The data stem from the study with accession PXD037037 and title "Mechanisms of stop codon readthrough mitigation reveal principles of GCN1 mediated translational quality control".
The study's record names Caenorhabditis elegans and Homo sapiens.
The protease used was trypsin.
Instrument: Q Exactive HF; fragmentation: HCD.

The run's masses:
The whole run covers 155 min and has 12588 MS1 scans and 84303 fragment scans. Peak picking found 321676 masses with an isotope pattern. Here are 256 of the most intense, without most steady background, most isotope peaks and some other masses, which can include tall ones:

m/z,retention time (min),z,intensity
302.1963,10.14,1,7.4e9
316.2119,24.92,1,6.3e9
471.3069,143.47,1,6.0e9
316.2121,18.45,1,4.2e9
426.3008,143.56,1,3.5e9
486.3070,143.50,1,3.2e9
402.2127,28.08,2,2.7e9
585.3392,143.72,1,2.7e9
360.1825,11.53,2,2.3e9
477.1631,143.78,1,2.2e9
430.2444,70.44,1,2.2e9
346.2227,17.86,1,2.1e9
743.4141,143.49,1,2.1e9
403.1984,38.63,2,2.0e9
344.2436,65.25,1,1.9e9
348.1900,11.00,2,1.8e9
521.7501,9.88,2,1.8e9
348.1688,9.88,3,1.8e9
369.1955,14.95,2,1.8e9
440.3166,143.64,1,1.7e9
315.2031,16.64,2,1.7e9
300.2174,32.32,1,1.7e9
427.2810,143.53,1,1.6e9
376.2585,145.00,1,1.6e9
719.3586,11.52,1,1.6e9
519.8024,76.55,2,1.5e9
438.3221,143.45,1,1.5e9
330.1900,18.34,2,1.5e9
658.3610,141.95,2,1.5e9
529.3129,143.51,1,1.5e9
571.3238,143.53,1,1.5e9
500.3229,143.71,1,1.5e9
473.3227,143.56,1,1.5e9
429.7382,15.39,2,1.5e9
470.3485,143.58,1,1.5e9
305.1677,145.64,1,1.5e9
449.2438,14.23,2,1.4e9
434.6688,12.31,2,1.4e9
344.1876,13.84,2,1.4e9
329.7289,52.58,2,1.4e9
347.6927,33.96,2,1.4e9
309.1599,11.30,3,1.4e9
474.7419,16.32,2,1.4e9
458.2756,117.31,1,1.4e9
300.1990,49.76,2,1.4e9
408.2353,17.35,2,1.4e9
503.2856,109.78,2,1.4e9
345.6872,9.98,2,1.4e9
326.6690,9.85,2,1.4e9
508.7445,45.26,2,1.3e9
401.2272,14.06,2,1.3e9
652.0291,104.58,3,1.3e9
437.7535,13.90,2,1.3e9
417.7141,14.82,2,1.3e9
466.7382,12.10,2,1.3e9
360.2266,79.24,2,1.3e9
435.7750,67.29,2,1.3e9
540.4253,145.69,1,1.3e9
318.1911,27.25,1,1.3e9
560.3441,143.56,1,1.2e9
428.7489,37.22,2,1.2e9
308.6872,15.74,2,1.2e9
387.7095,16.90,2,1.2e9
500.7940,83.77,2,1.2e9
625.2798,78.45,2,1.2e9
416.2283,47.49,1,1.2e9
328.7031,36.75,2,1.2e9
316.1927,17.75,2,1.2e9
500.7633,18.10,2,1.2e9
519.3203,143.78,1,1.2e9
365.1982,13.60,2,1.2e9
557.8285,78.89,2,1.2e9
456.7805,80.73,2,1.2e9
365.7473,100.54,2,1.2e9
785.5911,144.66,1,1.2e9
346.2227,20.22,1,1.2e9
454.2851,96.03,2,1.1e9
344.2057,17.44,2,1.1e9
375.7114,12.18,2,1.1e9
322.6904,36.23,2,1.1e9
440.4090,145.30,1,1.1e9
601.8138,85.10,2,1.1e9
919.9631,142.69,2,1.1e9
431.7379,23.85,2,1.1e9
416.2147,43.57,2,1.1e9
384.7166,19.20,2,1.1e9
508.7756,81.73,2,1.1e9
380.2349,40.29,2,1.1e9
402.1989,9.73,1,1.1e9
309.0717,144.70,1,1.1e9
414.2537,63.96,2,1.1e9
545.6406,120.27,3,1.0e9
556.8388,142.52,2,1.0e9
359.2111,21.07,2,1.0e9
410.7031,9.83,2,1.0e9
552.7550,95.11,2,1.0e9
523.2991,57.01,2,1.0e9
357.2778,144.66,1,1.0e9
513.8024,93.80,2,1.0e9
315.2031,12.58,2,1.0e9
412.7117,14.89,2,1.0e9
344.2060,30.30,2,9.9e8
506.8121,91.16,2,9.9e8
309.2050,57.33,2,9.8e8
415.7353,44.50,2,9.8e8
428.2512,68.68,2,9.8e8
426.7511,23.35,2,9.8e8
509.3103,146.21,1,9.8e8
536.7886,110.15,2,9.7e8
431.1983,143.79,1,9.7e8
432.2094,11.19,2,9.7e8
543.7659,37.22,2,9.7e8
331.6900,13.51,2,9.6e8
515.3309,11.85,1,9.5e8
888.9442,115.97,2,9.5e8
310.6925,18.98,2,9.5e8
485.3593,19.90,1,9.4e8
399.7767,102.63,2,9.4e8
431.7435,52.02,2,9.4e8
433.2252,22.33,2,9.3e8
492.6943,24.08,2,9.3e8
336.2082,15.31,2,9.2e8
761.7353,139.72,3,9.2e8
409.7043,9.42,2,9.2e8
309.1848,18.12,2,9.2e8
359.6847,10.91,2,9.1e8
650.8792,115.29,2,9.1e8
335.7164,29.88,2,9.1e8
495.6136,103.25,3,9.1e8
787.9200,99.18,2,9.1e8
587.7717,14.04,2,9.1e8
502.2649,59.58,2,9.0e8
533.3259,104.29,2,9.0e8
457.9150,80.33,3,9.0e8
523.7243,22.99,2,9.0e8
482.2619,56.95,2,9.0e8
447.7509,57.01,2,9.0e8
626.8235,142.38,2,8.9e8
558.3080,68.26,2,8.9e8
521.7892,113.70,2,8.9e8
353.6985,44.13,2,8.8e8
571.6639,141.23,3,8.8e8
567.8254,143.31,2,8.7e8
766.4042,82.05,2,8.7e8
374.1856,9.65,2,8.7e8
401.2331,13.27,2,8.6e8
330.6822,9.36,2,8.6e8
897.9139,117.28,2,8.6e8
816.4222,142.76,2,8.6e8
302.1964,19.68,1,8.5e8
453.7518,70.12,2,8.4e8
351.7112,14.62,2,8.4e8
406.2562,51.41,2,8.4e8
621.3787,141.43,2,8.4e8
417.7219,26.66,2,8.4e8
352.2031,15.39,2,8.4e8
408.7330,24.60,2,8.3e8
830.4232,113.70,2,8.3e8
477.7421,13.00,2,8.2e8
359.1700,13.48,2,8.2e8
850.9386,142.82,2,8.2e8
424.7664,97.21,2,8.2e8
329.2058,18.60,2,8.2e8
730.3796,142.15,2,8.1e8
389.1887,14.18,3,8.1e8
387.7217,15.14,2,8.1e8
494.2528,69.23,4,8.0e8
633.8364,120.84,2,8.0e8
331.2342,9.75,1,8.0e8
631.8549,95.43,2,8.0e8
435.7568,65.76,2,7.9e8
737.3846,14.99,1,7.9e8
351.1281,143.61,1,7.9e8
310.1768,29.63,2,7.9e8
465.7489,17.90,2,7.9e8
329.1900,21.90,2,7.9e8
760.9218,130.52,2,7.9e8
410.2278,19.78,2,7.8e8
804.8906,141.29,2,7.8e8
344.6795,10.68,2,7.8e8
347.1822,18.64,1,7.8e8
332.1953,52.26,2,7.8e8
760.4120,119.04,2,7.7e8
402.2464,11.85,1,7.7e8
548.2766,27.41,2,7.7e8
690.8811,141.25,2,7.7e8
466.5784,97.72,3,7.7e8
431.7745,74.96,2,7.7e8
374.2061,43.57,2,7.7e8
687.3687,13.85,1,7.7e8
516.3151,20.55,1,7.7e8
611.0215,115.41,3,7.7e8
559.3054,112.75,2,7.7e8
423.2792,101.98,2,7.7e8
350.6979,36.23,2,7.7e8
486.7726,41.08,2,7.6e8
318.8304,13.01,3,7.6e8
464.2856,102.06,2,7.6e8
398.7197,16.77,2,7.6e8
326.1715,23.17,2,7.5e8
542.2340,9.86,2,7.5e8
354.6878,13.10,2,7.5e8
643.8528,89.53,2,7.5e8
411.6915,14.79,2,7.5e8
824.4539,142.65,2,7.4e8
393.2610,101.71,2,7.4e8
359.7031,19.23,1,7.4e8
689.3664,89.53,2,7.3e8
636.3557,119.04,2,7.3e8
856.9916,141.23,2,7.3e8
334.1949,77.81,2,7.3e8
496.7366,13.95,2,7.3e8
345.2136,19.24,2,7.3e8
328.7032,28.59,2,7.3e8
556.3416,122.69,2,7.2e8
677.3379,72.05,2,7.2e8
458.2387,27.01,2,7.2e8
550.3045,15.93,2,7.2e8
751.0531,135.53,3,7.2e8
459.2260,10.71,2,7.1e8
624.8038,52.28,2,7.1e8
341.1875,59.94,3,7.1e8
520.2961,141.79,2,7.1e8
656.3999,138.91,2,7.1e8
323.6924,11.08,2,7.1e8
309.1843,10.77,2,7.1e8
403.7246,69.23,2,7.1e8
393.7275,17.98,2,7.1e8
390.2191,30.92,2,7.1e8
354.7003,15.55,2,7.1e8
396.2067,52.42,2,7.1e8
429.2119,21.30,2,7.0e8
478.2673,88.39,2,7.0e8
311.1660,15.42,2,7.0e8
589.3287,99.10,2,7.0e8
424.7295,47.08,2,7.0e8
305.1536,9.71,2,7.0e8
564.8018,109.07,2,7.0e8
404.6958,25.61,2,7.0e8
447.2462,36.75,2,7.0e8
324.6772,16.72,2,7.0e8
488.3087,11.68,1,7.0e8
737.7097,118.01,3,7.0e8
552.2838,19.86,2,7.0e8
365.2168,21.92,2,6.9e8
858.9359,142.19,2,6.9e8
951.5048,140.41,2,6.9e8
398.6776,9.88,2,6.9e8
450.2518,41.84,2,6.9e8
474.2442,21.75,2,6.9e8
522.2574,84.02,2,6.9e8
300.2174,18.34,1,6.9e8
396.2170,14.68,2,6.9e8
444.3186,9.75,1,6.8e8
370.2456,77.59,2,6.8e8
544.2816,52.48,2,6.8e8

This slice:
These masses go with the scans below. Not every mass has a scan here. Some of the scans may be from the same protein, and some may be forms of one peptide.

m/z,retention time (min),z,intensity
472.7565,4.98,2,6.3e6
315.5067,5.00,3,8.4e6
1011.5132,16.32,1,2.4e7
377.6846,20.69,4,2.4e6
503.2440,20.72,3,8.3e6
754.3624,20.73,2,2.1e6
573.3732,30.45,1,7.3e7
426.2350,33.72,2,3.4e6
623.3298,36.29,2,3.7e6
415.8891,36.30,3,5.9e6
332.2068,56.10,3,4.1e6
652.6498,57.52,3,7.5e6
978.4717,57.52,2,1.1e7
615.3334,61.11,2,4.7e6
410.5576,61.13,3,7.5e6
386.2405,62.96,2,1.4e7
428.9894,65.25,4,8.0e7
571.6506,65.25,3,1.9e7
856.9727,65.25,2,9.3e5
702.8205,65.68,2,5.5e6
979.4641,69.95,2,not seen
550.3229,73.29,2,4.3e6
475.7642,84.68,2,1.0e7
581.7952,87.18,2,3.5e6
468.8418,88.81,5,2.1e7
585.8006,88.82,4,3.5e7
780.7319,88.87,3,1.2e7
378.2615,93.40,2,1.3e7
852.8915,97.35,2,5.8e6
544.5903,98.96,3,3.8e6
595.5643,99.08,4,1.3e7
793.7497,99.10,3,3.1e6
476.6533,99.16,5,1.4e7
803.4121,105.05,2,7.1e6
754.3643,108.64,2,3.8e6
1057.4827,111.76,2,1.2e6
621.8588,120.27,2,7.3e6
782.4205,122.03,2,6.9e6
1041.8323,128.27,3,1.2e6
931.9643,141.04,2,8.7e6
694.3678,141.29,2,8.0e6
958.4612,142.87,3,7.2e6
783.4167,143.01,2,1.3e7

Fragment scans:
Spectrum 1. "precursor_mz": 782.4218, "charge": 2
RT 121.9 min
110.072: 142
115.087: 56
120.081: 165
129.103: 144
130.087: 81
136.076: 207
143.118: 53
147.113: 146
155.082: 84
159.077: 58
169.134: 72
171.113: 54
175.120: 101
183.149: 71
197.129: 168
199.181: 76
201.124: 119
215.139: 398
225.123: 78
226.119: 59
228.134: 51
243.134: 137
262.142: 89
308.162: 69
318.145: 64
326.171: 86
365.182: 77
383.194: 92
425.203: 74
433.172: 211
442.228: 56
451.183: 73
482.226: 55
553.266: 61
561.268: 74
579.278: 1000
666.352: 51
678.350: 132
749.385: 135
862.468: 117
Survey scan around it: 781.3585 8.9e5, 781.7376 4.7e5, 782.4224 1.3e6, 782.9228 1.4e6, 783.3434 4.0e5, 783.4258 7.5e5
Fragment matches:
129.10: y1-H2O
130.09: y1-NH3
136.08: imm. Y
143.12: internal AV-CO
147.11: y1
155.08: internal PG
159.08: internal TG
169.13: internal VP-CO
171.11: internal AV
197.13: internal VP
215.14: a2
225.12: b2-H2O
243.13: b2
262.14: y2
318.15: internal PGY
326.17: b3-H2O
383.19: b4-H2O
425.20: y3
433.17: internal PGYD
482.23: y4
561.27: y5-H2O
579.28: y5
678.35: y6
749.39: y7
862.47: y8
Plausible peptides:
#1 ELTGSTLIAVPGYDK (99%)

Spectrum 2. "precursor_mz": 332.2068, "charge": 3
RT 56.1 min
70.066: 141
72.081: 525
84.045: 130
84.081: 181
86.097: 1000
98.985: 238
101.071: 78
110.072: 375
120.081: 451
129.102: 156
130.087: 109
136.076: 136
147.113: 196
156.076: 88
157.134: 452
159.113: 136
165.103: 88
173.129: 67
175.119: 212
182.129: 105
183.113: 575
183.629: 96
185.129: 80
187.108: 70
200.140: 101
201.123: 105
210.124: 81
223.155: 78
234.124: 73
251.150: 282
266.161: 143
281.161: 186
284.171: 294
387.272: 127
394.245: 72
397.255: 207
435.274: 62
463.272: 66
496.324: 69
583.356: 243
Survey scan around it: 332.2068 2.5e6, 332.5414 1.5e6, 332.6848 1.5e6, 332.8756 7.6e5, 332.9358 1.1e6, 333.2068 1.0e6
Fragment matches:
72.08: imm. V
84.05: imm. Q-NH3
84.08: imm. K-NH3
86.10: imm. L/I
101.07: a1
110.07: imm. H
129.10: y1-H2O
130.09: y1-NH3
147.11: y1
157.13: internal AI-CO
159.11: internal SV-CO
173.13: internal IS-CO
183.11: internal IS-H2O
185.13: internal AI
187.11: internal SV
200.14: a2
201.12: internal IS
210.12: b2-H2O
223.16: internal LH-CO
251.15: internal LH
266.16: y2-H2O
281.16: b3-H2O
284.17: y2
394.25: b4-H2O
397.26: y3
496.32: y4
583.36: y5
Plausible peptides:
#1 QVAISVLHK (99%)

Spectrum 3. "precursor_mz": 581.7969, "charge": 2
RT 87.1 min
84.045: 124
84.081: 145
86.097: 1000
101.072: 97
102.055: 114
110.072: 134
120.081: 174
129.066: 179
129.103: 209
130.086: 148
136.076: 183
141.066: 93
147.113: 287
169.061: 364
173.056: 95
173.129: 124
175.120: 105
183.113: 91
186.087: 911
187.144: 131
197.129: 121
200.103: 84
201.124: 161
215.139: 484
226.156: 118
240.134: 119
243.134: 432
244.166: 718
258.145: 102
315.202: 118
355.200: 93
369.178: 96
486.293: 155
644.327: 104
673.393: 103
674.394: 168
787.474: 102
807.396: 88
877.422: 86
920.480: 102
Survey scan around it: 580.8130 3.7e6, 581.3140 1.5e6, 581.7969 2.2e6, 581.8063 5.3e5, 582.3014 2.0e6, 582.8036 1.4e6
Fragment matches:
84.05: imm. E-H2O
84.08: imm. K-NH3
86.10: imm. L/I
102.06: imm. E
129.10: y1-H2O
130.09: y1-NH3
147.11: y1
187.14: a2
197.13: b2-H2O
215.14: b2
258.15: y2-H2O
486.29: y4
Plausible peptides:
#1 ITMMAEPLEK (90%)

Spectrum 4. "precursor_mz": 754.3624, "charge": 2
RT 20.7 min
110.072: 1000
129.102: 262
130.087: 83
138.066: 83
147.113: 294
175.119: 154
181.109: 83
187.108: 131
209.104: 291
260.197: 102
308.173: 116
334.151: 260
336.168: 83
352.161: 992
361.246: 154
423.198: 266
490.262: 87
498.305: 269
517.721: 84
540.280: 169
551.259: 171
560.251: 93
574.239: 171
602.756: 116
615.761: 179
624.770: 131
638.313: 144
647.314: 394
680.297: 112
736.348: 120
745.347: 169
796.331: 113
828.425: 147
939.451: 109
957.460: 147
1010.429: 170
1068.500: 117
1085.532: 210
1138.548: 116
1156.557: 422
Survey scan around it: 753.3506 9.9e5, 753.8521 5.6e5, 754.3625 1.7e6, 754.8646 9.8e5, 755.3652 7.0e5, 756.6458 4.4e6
Fragment matches:
110.07: imm. H
129.10: y1-H2O
130.09: y1-NH3
147.11: y1
181.11: internal HA-CO
187.11: a2
209.10: internal HA
260.20: y2
308.17: internal VHA
334.15: b3-H2O
352.16: b3
361.25: y3
423.20: b4
498.31: y4
551.26: b5
574.24: b11²⁺
615.76: b12-H2O²⁺
624.77: b12²⁺
638.31: y12-H2O²⁺
647.31: y12²⁺
680.30: b6
745.35: prec-H2O²⁺
828.43: y8
939.45: y9-H2O
957.46: y9
1010.43: b10
1068.50: y10-NH3
1085.53: y10
1138.55: y11-H2O
1156.56: y11
Plausible peptides:
#1 DVHAQESGADHTLK (99%)

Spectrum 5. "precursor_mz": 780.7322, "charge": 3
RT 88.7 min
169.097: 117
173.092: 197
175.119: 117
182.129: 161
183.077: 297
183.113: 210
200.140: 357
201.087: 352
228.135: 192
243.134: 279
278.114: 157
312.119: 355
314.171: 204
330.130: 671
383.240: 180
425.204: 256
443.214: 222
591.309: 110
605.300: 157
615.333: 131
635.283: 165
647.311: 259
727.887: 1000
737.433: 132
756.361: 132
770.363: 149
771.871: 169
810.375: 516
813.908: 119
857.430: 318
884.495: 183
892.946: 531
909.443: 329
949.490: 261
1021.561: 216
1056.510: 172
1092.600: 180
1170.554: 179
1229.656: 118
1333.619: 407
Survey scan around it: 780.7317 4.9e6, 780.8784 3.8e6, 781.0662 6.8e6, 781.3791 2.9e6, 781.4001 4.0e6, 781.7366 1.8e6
Fragment matches:
173.09: a2
183.08: b2-H2O
201.09: b2
243.13: internal EL
312.12: b3-H2O
314.17: internal AEL
330.13: b3
383.24: y3
425.20: b4-H2O
443.21: b4
615.33: y11²⁺
727.89: y13²⁺
737.43: y7
813.91: y15²⁺
857.43: y16²⁺
884.50: y8
892.95: y17²⁺
949.49: y18²⁺
1021.56: y9
1092.60: y10
1229.66: y11
Plausible peptides:
#1 EAELLASGDPQHAHFSGPLHVK (99%)

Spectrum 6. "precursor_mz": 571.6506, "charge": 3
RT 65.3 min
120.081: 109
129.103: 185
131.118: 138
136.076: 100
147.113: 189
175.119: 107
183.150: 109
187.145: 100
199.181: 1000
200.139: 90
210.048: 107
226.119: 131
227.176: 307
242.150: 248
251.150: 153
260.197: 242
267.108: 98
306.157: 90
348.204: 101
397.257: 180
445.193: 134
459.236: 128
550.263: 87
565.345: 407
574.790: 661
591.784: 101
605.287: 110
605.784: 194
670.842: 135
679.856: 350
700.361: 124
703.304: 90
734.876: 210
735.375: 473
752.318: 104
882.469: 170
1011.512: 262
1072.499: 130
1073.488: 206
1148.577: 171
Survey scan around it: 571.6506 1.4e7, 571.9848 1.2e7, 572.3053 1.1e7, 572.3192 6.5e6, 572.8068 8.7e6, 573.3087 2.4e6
Fragment matches:
129.10: y1-H2O
147.11: y1
199.18: a2
226.12: internal QP
227.18: b2
242.15: internal LQ
251.15: internal IH
260.20: y2
267.11: internal HE
306.16: internal PAH
348.20: internal PIH
397.26: y3
565.35: y5
670.84: y12-H2O²⁺
679.86: y12²⁺
734.88: y13-H2O²⁺
735.38: y13-NH3²⁺
882.47: y8
1011.51: y9
Plausible peptides:
#1 ILQPIHEDTTPAHLK (99%)

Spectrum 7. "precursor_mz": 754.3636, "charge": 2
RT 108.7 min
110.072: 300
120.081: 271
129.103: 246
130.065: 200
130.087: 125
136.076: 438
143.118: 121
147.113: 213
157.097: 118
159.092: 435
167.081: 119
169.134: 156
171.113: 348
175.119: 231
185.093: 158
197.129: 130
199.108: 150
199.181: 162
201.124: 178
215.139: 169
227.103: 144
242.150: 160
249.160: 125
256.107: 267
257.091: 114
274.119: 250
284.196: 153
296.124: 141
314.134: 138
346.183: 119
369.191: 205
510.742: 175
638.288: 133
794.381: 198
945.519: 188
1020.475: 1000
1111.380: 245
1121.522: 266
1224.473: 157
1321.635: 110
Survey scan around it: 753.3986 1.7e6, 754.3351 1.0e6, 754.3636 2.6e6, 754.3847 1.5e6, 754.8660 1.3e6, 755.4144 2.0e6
Fragment matches:
129.10: internal GV-CO
136.08: imm. Y
157.10: internal GV
159.09: imm. W
171.11: internal TP-CO
175.12: y1
197.13: internal IT-H2O
199.11: internal TP
201.12: internal SI
215.14: internal IT
227.10: internal PE
256.11: b2-H2O
274.12: b2
346.18: y4
369.19: b3-H2O
510.74: y10²⁺
638.29: y6
794.38: y8
1020.48: y10
1121.52: y11
1321.64: y13
Plausible peptides:
#1 WSITPEGVYEGGGR (99%)

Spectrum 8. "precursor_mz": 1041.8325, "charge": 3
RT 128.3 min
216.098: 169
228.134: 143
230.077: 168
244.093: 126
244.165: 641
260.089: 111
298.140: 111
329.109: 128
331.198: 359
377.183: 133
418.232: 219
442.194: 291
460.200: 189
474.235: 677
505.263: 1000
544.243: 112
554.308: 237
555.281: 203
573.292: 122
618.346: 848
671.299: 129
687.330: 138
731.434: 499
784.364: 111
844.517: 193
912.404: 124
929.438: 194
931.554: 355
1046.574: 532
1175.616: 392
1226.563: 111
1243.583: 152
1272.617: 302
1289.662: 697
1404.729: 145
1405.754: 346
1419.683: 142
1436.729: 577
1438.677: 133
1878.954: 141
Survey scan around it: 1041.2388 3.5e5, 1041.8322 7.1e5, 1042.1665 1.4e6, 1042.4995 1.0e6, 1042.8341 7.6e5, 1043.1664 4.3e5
Fragment matches:
216.10: internal QS
228.13: internal IN
230.08: internal ND
244.09: internal NE
244.17: y2
260.09: internal SDG
298.14: b3-H2O
331.20: y3
418.23: y4
442.19: b5-H2O
460.20: b5
505.26: y5
555.28: b6-H2O
573.29: b6
618.35: y6
687.33: b7
731.43: y7
844.52: y8
912.40: b9-NH3
929.44: b9
931.55: y9
1046.57: y10
1175.62: y11
1226.56: b12-NH3
1243.58: b12
1272.62: y12-NH3
1289.66: y12
1419.68: y13-NH3
1436.73: y13
Plausible peptides:
#1 LSDGSINNQSNLNDSQFNEDSLIISSSPK (99%)

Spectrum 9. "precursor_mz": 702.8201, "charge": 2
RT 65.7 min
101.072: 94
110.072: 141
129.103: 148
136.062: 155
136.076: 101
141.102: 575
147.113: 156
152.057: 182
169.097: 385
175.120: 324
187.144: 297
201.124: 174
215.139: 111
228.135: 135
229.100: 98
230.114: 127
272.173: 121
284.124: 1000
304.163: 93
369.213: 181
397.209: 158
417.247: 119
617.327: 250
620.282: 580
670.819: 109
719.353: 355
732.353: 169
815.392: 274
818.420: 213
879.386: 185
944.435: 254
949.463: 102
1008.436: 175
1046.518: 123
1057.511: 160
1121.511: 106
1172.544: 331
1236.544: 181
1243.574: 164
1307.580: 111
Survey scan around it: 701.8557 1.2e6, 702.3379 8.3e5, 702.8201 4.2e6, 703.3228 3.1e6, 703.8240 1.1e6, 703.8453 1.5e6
Fragment matches:
175.12: y1
620.28: y5
719.35: y6
818.42: y7
949.46: y8
1046.52: y9
Plausible peptides:
#1 EDNPMVVPTC(cam)SR (98%)
Probably co-isolated: PADLEM(ox)DAEIER, 2+, precursor 702.82. Ions: b2 169.10, b3 284.12, y2 304.16, b4 397.21, y3 417.25, y5 617.33, y6 732.35, y7 879.39, y8 1008.44, y9 1121.51, y10 1236.54, y11 1307.58

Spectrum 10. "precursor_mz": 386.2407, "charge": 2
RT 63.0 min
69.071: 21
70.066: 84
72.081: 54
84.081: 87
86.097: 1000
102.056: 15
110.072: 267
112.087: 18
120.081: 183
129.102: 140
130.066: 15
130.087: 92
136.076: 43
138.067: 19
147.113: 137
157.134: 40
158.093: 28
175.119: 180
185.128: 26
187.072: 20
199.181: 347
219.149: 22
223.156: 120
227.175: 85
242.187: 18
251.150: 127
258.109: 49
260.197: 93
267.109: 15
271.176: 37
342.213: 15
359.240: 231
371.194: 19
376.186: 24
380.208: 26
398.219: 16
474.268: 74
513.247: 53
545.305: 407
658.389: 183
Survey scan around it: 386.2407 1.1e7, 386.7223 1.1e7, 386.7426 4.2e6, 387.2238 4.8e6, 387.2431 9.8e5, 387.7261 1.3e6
Fragment matches:
86.10: imm. L/I
112.09: imm. R-NH3
157.13: internal LA-CO
158.09: y1-NH3
175.12: y1
185.13: internal LA
187.07: internal AD
199.18: a2
227.18: b2
258.11: internal ADA
271.18: y2-NH3
342.21: y3-NH3
359.24: y3
371.19: internal LADA
474.27: y4
545.31: y5
658.39: y6
Plausible peptides:
#1 ILADALR (70%)
#2 LLADALR (20%)
These differ only by I and L, which have the same mass.

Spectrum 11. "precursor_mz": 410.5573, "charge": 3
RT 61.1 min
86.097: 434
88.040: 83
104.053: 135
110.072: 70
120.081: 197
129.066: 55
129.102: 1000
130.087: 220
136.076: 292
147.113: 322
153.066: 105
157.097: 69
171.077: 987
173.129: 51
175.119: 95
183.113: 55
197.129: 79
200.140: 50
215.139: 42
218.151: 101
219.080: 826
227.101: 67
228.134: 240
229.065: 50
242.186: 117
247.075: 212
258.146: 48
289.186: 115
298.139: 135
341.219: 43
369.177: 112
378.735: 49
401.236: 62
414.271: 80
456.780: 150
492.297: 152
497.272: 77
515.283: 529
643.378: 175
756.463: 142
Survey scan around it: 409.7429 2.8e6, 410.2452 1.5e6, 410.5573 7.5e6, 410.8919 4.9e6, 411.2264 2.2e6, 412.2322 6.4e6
Fragment matches:
86.10: imm. L/I
88.04: a1
104.05: imm. M
129.07: internal AG
129.10: y1-H2O
130.09: y1-NH3
147.11: y1
157.10: internal GV
200.14: y2-H2O
218.15: y2
219.08: a2
227.10: internal PE
228.13: internal AGV
229.07: b2-H2O
242.19: internal LK
247.08: b2
258.15: y5²⁺
289.19: y3
298.14: internal PEA
341.22: internal AGVL
369.18: internal PEAA
378.74: y7²⁺
456.78: y9²⁺
492.30: y10²⁺
497.27: y5-H2O
515.28: y5
643.38: y6
756.46: y7
Plausible peptides:
#1 DMAGVLKPEAAK (99%)

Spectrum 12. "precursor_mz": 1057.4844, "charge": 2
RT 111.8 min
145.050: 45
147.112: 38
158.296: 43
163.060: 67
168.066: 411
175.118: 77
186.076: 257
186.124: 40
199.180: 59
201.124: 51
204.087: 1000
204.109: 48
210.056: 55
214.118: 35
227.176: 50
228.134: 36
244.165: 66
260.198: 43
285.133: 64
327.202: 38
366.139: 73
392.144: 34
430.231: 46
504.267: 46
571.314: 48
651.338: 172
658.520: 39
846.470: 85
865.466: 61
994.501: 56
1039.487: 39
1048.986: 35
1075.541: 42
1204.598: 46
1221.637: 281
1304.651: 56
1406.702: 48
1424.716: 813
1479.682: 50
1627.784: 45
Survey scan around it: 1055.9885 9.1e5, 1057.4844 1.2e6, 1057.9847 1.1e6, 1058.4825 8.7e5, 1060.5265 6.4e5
Fragment matches:
147.11: y1
168.07: oxonium HexNAc-2H2O
186.08: oxonium HexNAc-H2O
204.09: oxonium HexNAc
228.13: b2
260.20: y2
366.14: oxonium HexHexNAc
392.14: internal FED
504.27: y4
571.31: b5
651.34: y5
865.47: y7
994.50: y8
1075.54: b9
1221.64: Y0
1424.72: Y1
1627.78: Y2
Plausible peptides:
#1 LN(HexNAc2Hex3)ETIFEDLK (90%)

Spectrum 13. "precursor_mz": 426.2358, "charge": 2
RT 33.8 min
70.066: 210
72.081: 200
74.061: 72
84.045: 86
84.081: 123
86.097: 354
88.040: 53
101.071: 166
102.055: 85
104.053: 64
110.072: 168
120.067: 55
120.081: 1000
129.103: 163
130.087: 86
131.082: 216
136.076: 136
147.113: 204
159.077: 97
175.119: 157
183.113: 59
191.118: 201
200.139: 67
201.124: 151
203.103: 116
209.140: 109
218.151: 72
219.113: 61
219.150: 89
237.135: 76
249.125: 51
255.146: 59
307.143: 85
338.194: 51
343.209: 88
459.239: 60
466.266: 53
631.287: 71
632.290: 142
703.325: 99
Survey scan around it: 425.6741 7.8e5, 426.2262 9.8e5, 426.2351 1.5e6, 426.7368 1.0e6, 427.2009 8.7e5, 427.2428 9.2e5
Fragment matches:
72.08: imm. V
74.06: imm. T
84.05: imm. Q-NH3
84.08: imm. K-NH3
101.07: imm. Q
120.08: imm. F
129.10: y1-H2O
130.09: y1-NH3
131.08: a2
147.11: y1
159.08: b2
200.14: y2-H2O
201.12: y2-NH3
218.15: y2
338.19: y6-H2O²⁺
466.27: y4
Plausible peptides:
#1 SAQVTFAK (98%)

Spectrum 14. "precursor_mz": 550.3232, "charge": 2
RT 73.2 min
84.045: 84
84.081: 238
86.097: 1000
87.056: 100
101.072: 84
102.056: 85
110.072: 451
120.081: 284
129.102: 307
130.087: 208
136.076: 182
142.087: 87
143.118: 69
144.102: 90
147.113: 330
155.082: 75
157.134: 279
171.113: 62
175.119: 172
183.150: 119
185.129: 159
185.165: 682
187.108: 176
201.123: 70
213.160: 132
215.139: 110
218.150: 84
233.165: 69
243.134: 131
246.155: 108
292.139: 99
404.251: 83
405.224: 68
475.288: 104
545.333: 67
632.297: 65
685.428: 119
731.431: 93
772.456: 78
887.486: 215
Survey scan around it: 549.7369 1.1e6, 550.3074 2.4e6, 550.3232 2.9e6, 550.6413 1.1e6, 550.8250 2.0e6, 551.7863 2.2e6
Fragment matches:
84.08: imm. K-NH3
86.10: imm. L/I
129.10: y1-H2O
130.09: y1-NH3
147.11: y1
157.13: internal IA-CO
185.13: internal IA
185.17: a2
201.12: internal TV
213.16: b2
404.25: y4
475.29: y5
685.43: y7
772.46: y8
887.49: y9
Plausible peptides:
#1 VIDSPIAGTVK (99%)

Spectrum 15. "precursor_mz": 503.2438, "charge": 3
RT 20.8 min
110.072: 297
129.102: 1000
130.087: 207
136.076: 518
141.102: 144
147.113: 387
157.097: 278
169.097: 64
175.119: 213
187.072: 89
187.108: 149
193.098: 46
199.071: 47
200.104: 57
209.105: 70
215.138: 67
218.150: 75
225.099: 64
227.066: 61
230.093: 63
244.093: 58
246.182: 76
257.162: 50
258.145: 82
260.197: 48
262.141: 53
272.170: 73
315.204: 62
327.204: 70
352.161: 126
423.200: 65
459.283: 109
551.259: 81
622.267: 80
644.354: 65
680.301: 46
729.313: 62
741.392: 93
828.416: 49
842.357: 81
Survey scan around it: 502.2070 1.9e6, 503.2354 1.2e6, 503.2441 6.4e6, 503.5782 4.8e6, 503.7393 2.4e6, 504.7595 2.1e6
Same neutral mass as scan 4, in a different charge state and at about the same time. Shared peaks include that scan's b3, b4, b5, b6, y1, y2 and y8.
Fragment matches:
110.07: imm. H
129.10: y1-H2O
130.09: y1-NH3
147.11: y1
187.11: a2
244.09: internal GAD
260.20: y2
352.16: b3
423.20: b4
551.26: b5
680.30: b6
741.39: y7
828.42: y8
Plausible peptides:
#1 DVHAQESGADHTLK (99%)

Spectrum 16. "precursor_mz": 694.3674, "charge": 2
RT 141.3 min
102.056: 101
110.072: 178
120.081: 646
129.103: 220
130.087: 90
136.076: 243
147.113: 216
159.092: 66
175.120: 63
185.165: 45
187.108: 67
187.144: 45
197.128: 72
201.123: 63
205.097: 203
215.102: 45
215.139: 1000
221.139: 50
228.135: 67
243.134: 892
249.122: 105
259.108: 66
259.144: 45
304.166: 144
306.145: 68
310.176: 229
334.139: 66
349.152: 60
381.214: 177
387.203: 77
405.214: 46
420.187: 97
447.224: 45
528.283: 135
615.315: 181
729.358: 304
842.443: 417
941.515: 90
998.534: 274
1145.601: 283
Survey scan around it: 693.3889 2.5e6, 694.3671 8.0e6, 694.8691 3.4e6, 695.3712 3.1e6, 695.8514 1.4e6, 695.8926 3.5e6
Fragment matches:
102.06: imm. E
120.08: imm. F
129.10: y1-H2O
130.09: y1-NH3
136.08: imm. Y
147.11: y1
205.10: internal FG
215.14: a2
228.14: internal LN
243.13: b2
304.17: internal FGV
306.15: internal SFA
310.18: y2
334.14: internal EFG
349.15: internal NSF
381.21: y3
420.19: internal NSFA
447.22: b4
528.28: y4
615.32: y5
729.36: y6
842.44: y7
941.52: y8
998.53: y9
1145.60: y10
Plausible peptides:
#1 IEFGVLNSFAYK (99%)

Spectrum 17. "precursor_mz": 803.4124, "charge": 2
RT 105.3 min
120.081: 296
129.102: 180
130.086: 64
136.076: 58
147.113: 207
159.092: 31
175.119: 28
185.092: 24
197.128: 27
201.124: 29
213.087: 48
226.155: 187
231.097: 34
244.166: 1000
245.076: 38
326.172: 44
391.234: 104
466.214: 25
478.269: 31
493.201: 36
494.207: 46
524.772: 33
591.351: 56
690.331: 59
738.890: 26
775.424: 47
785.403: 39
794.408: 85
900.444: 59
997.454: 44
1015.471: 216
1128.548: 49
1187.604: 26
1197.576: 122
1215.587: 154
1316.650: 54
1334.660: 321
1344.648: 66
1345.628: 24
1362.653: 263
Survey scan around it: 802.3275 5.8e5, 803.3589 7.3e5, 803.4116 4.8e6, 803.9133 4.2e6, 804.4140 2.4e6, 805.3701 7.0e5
Fragment matches:
120.08: imm. F
129.10: y1-H2O
130.09: y1-NH3
147.11: y1
201.12: internal LS
213.09: b2-H2O
226.16: y2-H2O
231.10: b2
244.17: y2
326.17: b3-H2O
391.23: y3
478.27: y4
524.77: y9²⁺
591.35: y5
738.89: y13²⁺
794.41: prec-H2O²⁺
900.44: b8
997.45: b9-H2O
1015.47: b9
1128.55: b10
1197.58: b11-H2O
1215.59: b11
1334.66: a12
1344.65: b12-H2O
1345.63: b12-NH3
1362.65: b12
Plausible peptides:
#1 ETLVDRADDLSFPK (99%)

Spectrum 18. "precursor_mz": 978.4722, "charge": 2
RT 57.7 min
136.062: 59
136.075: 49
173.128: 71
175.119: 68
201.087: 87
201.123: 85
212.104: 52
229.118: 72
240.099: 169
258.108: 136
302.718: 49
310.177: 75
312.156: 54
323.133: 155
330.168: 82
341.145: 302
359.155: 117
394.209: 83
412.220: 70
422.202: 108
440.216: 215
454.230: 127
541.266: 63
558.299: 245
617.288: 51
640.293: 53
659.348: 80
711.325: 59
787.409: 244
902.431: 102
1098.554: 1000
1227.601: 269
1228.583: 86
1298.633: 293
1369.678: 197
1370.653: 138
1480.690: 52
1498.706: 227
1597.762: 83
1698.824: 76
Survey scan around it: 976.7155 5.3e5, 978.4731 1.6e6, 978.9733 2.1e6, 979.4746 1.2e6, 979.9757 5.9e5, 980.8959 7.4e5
Fragment matches:
173.13: internal TV-CO
175.12: y1
201.09: internal EA
201.12: internal TV
229.12: internal VE
240.10: b2-H2O
258.11: b2
312.16: internal PVD
330.17: internal TVE
341.15: b3-H2O
359.16: b3
440.22: b4-H2O
541.27: y5-NH3
558.30: y5
640.29: b6-H2O
659.35: y6
711.33: b7-H2O
787.41: y7
902.43: y8
1098.55: y10
1227.60: y11
1298.63: y12
1369.68: y13
1480.69: y14-H2O
1498.71: y14
1597.76: y15
1698.82: y16
Plausible peptides:
#1 EQTVEAAEPVDQTPTGQR (99%)

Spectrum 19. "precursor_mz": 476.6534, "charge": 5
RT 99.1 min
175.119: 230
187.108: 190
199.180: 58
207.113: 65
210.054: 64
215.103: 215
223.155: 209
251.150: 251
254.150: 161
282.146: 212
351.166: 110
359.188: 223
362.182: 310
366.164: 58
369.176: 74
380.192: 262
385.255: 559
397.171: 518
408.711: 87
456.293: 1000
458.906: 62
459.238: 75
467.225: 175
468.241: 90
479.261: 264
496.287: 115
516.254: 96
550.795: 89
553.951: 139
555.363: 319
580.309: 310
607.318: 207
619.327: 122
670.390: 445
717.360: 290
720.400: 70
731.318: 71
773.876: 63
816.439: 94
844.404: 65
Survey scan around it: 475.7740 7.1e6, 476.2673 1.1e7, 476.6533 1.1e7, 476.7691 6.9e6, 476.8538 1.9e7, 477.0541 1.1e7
Fragment matches:
175.12: y1
223.16: a2
251.15: b2
282.15: y4-NH3²⁺
359.19: y5²⁺
362.18: b3-H2O
380.19: b3
458.91: y11³⁺
459.24: y11³⁺ 13C
467.23: y3
479.26: b4
516.25: y13³⁺
550.80: y9²⁺
553.95: y14³⁺
580.31: y4
607.32: b5
619.33: y10²⁺
720.40: b6
773.88: y13²⁺
816.44: y6
Plausible peptides:
#1 HIEVQLLGDHHGNIVHLYER (99%)

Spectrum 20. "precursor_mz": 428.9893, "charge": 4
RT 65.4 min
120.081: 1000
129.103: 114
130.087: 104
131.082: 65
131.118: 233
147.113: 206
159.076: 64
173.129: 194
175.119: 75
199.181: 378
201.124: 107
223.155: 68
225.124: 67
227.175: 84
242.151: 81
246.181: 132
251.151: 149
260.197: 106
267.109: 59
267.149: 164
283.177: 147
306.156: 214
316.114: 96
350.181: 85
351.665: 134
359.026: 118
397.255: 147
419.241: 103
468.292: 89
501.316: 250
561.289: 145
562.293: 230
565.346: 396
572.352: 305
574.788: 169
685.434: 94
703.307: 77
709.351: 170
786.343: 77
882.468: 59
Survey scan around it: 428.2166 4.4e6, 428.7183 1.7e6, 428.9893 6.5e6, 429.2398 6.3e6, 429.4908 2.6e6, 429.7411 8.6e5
The same neutral mass as scan 6, in a different charge state and at about the same time. Recurring here: that scan's b2, y1, y2, y3, y5 and y8.
Fragment matches:
129.10: y1-H2O
130.09: y1-NH3
147.11: y1
199.18: a2
227.18: b2
260.20: y2
283.18: y5²⁺
306.16: internal PAH
397.26: y3
419.24: internal PAHL
468.29: y4
565.35: y5
574.79: y10²⁺
882.47: y8
Plausible peptides:
#1 ILQPIHEDTTPAHLK (99%)

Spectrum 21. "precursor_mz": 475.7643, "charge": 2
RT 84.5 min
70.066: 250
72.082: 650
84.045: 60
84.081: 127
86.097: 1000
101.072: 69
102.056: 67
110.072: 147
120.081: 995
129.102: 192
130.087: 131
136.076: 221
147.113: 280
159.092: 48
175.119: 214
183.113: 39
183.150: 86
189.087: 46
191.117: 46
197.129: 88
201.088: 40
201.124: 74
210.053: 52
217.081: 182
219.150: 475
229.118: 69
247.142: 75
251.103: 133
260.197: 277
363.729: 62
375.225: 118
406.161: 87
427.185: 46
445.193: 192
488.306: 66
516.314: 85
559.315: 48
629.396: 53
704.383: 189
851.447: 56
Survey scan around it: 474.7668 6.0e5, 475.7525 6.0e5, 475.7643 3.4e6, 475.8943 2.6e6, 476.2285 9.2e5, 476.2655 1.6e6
Fragment matches:
72.08: imm. V
84.05: imm. E-H2O
84.08: imm. K-NH3
86.10: imm. L/I
102.06: imm. E
120.08: imm. F
129.10: y1-H2O
130.09: y1-NH3
147.11: y1
189.09: internal SE-CO
201.12: internal ID-CO
217.08: internal SE
219.15: a2
229.12: internal ID
247.14: b2
260.20: y2
375.23: y3
445.19: internal SEID
488.31: y4
704.38: y6
851.45: y7
Plausible peptides:
#1 VFSEIDIK (99%)

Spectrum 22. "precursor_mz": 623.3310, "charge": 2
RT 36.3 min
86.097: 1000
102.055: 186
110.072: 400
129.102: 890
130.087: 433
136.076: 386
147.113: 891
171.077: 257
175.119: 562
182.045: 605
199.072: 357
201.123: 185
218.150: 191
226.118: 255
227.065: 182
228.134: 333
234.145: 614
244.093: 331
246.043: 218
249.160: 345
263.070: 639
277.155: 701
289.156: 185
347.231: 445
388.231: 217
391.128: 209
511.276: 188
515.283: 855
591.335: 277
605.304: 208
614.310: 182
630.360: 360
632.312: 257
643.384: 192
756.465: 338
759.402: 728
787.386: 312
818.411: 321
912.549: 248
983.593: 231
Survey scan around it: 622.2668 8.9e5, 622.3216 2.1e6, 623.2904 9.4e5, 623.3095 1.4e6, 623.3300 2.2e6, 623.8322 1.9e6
Compared with scan 11, the neutral mass is about 16.00 Da heavier. The peaks in common include that scan's y1, y2, y5, y6 and y7. Moved by the same mass: scan 11's b2 to 263.07.
Fragment matches:
86.10: imm. L/I
102.06: imm. E
129.10: y1-H2O
130.09: y1-NH3
147.11: y1
199.07: b2-CH4SO
201.12: y2-NH3
218.15: y2
228.13: internal AGV
263.07: b2
391.13: b4
515.28: y5
643.38: y6
756.47: y7
912.55: y9
983.59: y10
Plausible peptides:
#1 DM(ox)AGVLKPEAAK (99%)

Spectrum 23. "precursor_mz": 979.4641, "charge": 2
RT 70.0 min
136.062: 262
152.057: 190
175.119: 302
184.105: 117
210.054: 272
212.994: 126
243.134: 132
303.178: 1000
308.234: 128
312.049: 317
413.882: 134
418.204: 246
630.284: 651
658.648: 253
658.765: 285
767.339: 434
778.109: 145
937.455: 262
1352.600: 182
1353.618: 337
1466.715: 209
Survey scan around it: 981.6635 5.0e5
Fragment matches:
175.12: y1
243.13: b2
303.18: y2
418.20: y3
630.28: y5
767.34: y6
937.46: y8
Plausible peptides:
#1 IETM(ox)LGDSGVAVHPDDQR with an M+2 precursor (90%)

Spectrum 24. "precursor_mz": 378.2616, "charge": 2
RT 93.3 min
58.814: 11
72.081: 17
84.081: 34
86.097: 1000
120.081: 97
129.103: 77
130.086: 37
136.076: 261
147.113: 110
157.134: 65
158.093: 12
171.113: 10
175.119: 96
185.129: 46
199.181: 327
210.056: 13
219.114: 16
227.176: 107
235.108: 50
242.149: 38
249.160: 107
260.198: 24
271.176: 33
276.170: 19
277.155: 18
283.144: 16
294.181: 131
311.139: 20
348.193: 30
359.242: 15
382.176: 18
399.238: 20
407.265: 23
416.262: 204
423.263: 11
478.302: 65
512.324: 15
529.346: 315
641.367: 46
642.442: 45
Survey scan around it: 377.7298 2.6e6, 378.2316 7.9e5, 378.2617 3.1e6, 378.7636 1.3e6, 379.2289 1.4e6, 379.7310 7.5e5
Fragment matches:
86.10: imm. L/I
157.13: internal AL-CO
158.09: y1-NH3
171.11: internal IG
175.12: y1
185.13: internal AL
199.18: a2
227.18: b2
242.15: internal IGA
271.18: y2-NH3
359.24: y3
399.24: y4-NH3
416.26: y4
512.32: y5-NH3
529.35: y5
Plausible peptides:
#1 LLIGALR (85%)

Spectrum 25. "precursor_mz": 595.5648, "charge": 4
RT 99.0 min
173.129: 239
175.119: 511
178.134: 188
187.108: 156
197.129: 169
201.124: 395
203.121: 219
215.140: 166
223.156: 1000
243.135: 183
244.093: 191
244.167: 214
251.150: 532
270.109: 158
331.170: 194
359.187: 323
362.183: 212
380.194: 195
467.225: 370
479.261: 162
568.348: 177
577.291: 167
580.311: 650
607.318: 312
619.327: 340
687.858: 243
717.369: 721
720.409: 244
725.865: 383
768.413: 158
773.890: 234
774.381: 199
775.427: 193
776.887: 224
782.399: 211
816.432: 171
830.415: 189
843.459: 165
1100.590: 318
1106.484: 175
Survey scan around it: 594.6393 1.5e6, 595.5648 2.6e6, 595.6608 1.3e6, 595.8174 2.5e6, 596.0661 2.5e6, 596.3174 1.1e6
The same neutral mass as scan 19, in a different charge state and at about the same time. The peaks in common include scan 19's b6, y1, y3, y4, y5²⁺, y6, y10²⁺ and y13²⁺.
Fragment matches:
175.12: y1
215.14: internal IE-CO
223.16: a2
243.14: internal IE
251.15: b2
359.19: y5²⁺
362.18: b3-H2O
380.19: b3
467.23: y3
479.26: b4
580.31: y4
607.32: b5
619.33: y10²⁺
687.86: y11²⁺
717.37: y5
720.41: b6
725.87: b13²⁺
773.89: y13²⁺
782.40: b14²⁺
816.43: y6
830.42: y14²⁺
1100.59: y9
Plausible peptides:
#1 HIEVQLLGDHHGNIVHLYER (99%)

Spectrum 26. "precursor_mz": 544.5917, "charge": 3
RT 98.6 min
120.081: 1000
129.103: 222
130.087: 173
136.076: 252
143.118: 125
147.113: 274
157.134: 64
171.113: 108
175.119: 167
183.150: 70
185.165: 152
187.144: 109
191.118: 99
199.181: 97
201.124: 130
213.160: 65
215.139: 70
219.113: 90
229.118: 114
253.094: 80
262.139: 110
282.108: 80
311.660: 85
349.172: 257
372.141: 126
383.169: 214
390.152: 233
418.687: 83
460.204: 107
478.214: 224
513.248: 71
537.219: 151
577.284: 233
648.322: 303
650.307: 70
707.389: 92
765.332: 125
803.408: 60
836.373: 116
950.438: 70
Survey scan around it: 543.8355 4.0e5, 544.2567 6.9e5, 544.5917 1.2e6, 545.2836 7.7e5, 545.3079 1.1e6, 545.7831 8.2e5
Fragment matches: no ion series assigned
Plausible peptides: unidentified

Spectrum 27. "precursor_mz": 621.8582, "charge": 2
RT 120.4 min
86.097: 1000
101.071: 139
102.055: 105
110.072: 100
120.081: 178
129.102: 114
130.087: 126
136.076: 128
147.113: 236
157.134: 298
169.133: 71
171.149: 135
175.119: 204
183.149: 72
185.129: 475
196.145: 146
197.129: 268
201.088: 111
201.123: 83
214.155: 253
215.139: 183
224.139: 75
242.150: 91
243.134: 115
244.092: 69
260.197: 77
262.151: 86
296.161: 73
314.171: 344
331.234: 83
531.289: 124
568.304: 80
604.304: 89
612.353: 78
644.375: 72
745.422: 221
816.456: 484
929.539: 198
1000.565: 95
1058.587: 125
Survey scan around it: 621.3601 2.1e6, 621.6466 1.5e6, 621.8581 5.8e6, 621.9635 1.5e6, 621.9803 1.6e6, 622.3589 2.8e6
Fragment matches:
86.10: imm. L/I
102.06: imm. E
157.13: a2
175.12: y1
185.13: b2
197.13: internal TI-H2O
201.09: internal AE
215.14: internal TI
243.13: internal EI
244.09: internal NE
296.16: b3-H2O
314.17: b3
531.29: y4
644.38: y5
745.42: y6
816.46: y7
929.54: y8
1058.59: y9
Plausible peptides:
#1 IAEIATILNER (99%)

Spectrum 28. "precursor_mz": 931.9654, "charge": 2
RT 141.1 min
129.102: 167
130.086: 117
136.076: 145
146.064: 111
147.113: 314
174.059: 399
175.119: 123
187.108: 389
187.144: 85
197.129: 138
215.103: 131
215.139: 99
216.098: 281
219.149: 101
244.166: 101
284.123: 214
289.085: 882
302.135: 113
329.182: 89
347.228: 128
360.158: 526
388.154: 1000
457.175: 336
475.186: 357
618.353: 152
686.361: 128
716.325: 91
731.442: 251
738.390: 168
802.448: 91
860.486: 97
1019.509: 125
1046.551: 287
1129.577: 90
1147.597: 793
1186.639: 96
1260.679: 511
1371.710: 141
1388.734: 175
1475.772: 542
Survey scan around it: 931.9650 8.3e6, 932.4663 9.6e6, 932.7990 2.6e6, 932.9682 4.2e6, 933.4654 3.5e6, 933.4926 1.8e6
Fragment matches:
129.10: y1-H2O
130.09: y1-NH3
146.06: a1
147.11: y1
174.06: b1
187.11: internal VS
187.14: internal LT-CO
197.13: internal LT-H2O
215.10: internal DV
215.14: internal LT
216.10: internal SQ
284.12: internal DVS-H2O
289.09: b2
302.14: internal DVS
329.18: internal SQL
347.23: y3
360.16: a3
388.15: b3
457.18: b4-H2O
475.19: b4
618.35: y5
686.36: y12-NH3²⁺
716.33: b6
731.44: y6
738.39: y13²⁺
860.49: y7
1046.55: y9
1129.58: y10-H2O
1147.60: y10
1260.68: y11
1371.71: y12-NH3
1388.73: y12
1475.77: y13
Plausible peptides:
#1 (ac)-MDVSQLTDAELRDSLK (99%)

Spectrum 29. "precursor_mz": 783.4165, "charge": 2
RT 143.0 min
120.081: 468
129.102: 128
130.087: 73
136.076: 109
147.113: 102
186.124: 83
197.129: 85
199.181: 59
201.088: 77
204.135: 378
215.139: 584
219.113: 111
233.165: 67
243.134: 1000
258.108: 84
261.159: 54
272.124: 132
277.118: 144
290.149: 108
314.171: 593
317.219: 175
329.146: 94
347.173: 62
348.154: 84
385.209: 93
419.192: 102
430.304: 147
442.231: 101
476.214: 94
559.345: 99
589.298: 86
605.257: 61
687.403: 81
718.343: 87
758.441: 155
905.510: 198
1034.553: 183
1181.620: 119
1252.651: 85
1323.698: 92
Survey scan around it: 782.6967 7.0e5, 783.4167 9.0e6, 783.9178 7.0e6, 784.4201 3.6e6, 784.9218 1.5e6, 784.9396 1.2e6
Fragment matches:
120.08: imm. F
129.10: y1-H2O
130.09: y1-NH3
147.11: y1
186.12: y2-H2O
201.09: internal EA
204.14: y2
215.14: a2
219.11: internal AF
243.13: b2
258.11: internal QE
272.12: internal EAA
277.12: internal FE
290.15: internal AAF
314.17: b3
317.22: y3
329.15: internal AQE
347.17: internal FAQ
348.15: internal AFE
385.21: b4
419.19: internal EAAF
430.30: y4
442.23: internal AQEL
476.21: internal EFAQ
559.35: y5
687.40: y6
758.44: y7
905.51: y8
1034.55: y9
1181.62: y10
1252.65: y11
1323.70: y12
Plausible peptides:
#1 LEAAFEFAQELIGK (99%)

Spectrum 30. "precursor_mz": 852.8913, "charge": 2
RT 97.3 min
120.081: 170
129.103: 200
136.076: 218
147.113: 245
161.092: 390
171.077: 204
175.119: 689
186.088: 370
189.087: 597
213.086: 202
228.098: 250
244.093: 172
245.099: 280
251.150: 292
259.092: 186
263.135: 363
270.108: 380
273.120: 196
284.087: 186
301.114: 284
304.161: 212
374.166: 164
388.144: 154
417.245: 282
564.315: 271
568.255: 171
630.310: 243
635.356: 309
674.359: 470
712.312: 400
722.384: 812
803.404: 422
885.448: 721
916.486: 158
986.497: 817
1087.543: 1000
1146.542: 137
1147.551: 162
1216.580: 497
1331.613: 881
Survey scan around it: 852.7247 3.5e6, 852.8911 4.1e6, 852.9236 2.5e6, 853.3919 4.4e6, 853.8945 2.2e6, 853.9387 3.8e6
Fragment matches:
120.08: imm. F
136.08: imm. Y
161.09: a2
171.08: b2-H2O
175.12: y1
186.09: internal GQ
189.09: b2
228.10: b3-H2O
244.09: internal QD
273.12: internal SGQ
301.11: internal GQD
304.16: y2
374.17: b4
388.14: internal SGQD
417.25: y3
564.32: y4
635.36: y5
722.38: y6
885.45: y7
986.50: y8
1087.54: y9
1216.58: y10
1331.61: y11
Plausible peptides:
#1 TSGQDETTYSAFLER (99%)

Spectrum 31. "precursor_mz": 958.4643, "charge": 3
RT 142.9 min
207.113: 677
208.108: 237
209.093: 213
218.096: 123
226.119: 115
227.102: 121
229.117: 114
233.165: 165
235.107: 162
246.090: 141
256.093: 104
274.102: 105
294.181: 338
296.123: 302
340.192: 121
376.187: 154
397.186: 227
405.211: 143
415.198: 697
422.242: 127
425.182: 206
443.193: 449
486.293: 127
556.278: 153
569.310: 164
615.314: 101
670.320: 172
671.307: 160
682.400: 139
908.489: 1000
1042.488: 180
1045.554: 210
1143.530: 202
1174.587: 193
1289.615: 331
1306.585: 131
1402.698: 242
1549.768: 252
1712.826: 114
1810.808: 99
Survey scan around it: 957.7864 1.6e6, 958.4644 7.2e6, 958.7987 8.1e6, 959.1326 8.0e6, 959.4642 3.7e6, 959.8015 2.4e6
Fragment matches:
207.11: internal SF-CO
208.11: b2-H2O
209.09: b2-NH3
226.12: b2
227.10: internal PE
229.12: internal LD
235.11: internal SF
256.09: internal DAS-H2O
274.10: internal DAS
294.18: y2
296.12: b3-NH3
376.19: internal FLD
405.21: y3-NH3
422.24: y3
443.19: b4-NH3
556.28: b5-NH3
569.31: y4
615.31: internal PELFQ
670.32: b6-H2O
671.31: b6-NH3
682.40: y5
908.49: y7
1042.49: b10-H2O
1045.55: y8
1143.53: b11-H2O
1174.59: y9
1289.62: y10
1306.59: b12-H2O
1402.70: y11
1549.77: y12
1712.83: y13
1810.81: b16-H2O
Plausible peptides:
#1 QPSFLDASVDTYFIDEHPELFQFK (99%)

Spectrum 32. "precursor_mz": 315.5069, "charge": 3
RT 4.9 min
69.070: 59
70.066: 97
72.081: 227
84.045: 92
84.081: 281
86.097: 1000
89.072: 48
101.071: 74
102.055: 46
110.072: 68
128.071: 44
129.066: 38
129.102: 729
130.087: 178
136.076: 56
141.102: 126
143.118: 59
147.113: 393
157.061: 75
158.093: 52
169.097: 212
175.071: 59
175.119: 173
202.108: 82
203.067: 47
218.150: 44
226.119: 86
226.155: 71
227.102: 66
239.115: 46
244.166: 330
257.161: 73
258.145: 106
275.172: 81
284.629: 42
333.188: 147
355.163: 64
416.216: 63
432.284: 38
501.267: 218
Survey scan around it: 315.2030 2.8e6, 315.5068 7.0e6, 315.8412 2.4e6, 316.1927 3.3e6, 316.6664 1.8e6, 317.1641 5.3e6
Fragment matches:
70.07: imm. P
84.05: imm. E-H2O
84.08: imm. K-NH3
86.10: imm. L/I
101.07: imm. Q
102.06: imm. E
129.10: y1-H2O
130.09: y1-NH3
147.11: y1
257.16: y2-H2O
258.15: y2-NH3
275.17: y2
355.16: internal PEQ
416.22: y7²⁺
501.27: y4
Plausible peptides:
#1 ISDKPEQK (99%)

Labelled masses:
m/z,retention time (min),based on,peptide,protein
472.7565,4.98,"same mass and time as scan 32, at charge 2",ISDKPEQK,glp-4
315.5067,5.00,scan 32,ISDKPEQK,glp-4
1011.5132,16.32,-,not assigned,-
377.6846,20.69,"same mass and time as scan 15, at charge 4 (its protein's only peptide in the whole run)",DVHAQESGADHTLK,test-1 (rests on one peptide)
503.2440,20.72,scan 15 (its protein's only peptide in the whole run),DVHAQESGADHTLK,test-1 (rests on one peptide)
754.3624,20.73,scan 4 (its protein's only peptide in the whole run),DVHAQESGADHTLK,test-1 (rests on one peptide)
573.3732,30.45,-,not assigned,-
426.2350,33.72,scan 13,SAQVTFAK,cyld-1
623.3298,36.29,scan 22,DM(ox)AGVLKPEAAK,pyc-1
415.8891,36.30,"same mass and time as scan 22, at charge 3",DM(ox)AGVLKPEAAK,pyc-1
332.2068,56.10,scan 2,QVAISVLHK,glp-4
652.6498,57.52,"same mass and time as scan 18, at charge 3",EQTVEAAEPVDQTPTGQR,glp-4
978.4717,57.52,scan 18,EQTVEAAEPVDQTPTGQR,glp-4
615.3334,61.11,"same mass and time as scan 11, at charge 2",DMAGVLKPEAAK,pyc-1
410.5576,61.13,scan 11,DMAGVLKPEAAK,pyc-1
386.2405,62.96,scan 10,ILADALR (I or L uncertain),pyc-1
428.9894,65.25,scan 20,ILQPIHEDTTPAHLK,K Homology domain-containing protein (Q8MXD9)
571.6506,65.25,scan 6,ILQPIHEDTTPAHLK,K Homology domain-containing protein (Q8MXD9)
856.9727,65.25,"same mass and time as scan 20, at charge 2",ILQPIHEDTTPAHLK,K Homology domain-containing protein (Q8MXD9)
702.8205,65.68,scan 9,EDNPMVVPTC(cam)SR,glp-4
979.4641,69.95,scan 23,IETM(ox)LGDSGVAVHPDDQR with an M+2 precursor,glp-4
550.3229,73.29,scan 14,VIDSPIAGTVK,pyc-1
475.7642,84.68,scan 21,VFSEIDIK,eftu-2
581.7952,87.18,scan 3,ITMMAEPLEK,eftu-2
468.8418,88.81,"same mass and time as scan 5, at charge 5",EAELLASGDPQHAHFSGPLHVK,K Homology domain-containing protein (Q8MXD9)
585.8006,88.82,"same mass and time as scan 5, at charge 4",EAELLASGDPQHAHFSGPLHVK,K Homology domain-containing protein (Q8MXD9)
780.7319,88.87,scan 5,EAELLASGDPQHAHFSGPLHVK,K Homology domain-containing protein (Q8MXD9)
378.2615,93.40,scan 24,LLIGALR,pyc-1 (or a close relative)
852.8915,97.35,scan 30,TSGQDETTYSAFLER,"DeHydrogenases, Short chain (Q8MXS8)"
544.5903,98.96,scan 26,not assigned,-
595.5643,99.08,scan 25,HIEVQLLGDHHGNIVHLYER,pyc-1
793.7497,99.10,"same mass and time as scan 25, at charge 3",HIEVQLLGDHHGNIVHLYER,pyc-1
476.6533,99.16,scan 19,HIEVQLLGDHHGNIVHLYER,pyc-1
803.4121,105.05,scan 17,ETLVDRADDLSFPK,pyc-1
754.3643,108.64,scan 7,WSITPEGVYEGGGR,lam-3
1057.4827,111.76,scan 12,LN(HexNAc2Hex3)ETIFEDLK,lam-3
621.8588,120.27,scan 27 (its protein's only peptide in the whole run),IAEIATILNER,Conserved secreted protein (O44983) (rests on one peptide)
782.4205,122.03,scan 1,ELTGSTLIAVPGYDK,glp-4
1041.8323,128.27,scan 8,LSDGSINNQSNLNDSQFNEDSLIISSSPK,emr-1
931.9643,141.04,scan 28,(ac)-MDVSQLTDAELRDSLK,emr-1
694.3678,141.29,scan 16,IEFGVLNSFAYK,glp-4
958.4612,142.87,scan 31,QPSFLDASVDTYFIDEHPELFQFK,pyc-1
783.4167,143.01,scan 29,LEAAFEFAQELIGK,glp-4

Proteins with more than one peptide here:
- Scans 1, 2, 9, 16, 18, 23, 29 and 32: 8 peptides of Valine--tRNA ligase (glp-4, Q9U1Q4). These scans cover residues 55-72, 277-291, 293-304, 319-336, 436-447, 744-751, 824-832 and 888-901 of its 1050 residues.
- Scans 3 and 21: 2 peptides of Tr-type G domain-containing protein (eftu-2, Q23463). These scans cover residues 651-658 and 689-698 of its 974 residues.
- Scans 5, 6 and 20: 2 peptides of K Homology domain-containing protein (CELE_E02D9.1, Q8MXD9). These scans cover residues 182-203 and 227-241 of its 315 residues.
- Scans 7 and 12: 2 peptides of Laminin subunit alpha lam-3 (lam-3, G5ECE3). These scans cover residues 373-386 and 1874-1883 of its 3102 residues.
- Scans 8 and 28: 2 peptides of Emerin homolog 1 (emr-1, O01971). These scans cover residues 1-16 and 40-68 of its 166 residues.
- Scans 10, 11, 14, 17, 19, 22, 24, 25 and 31: 7 peptides of Pyruvate carboxylase 1 (pyc-1, O17732). These scans cover residues 239-258, 286-292, 463-486, 738-756, 925-938 and 1144-1154 of its 1175 residues. 1 of the peptides could also come from a close relative.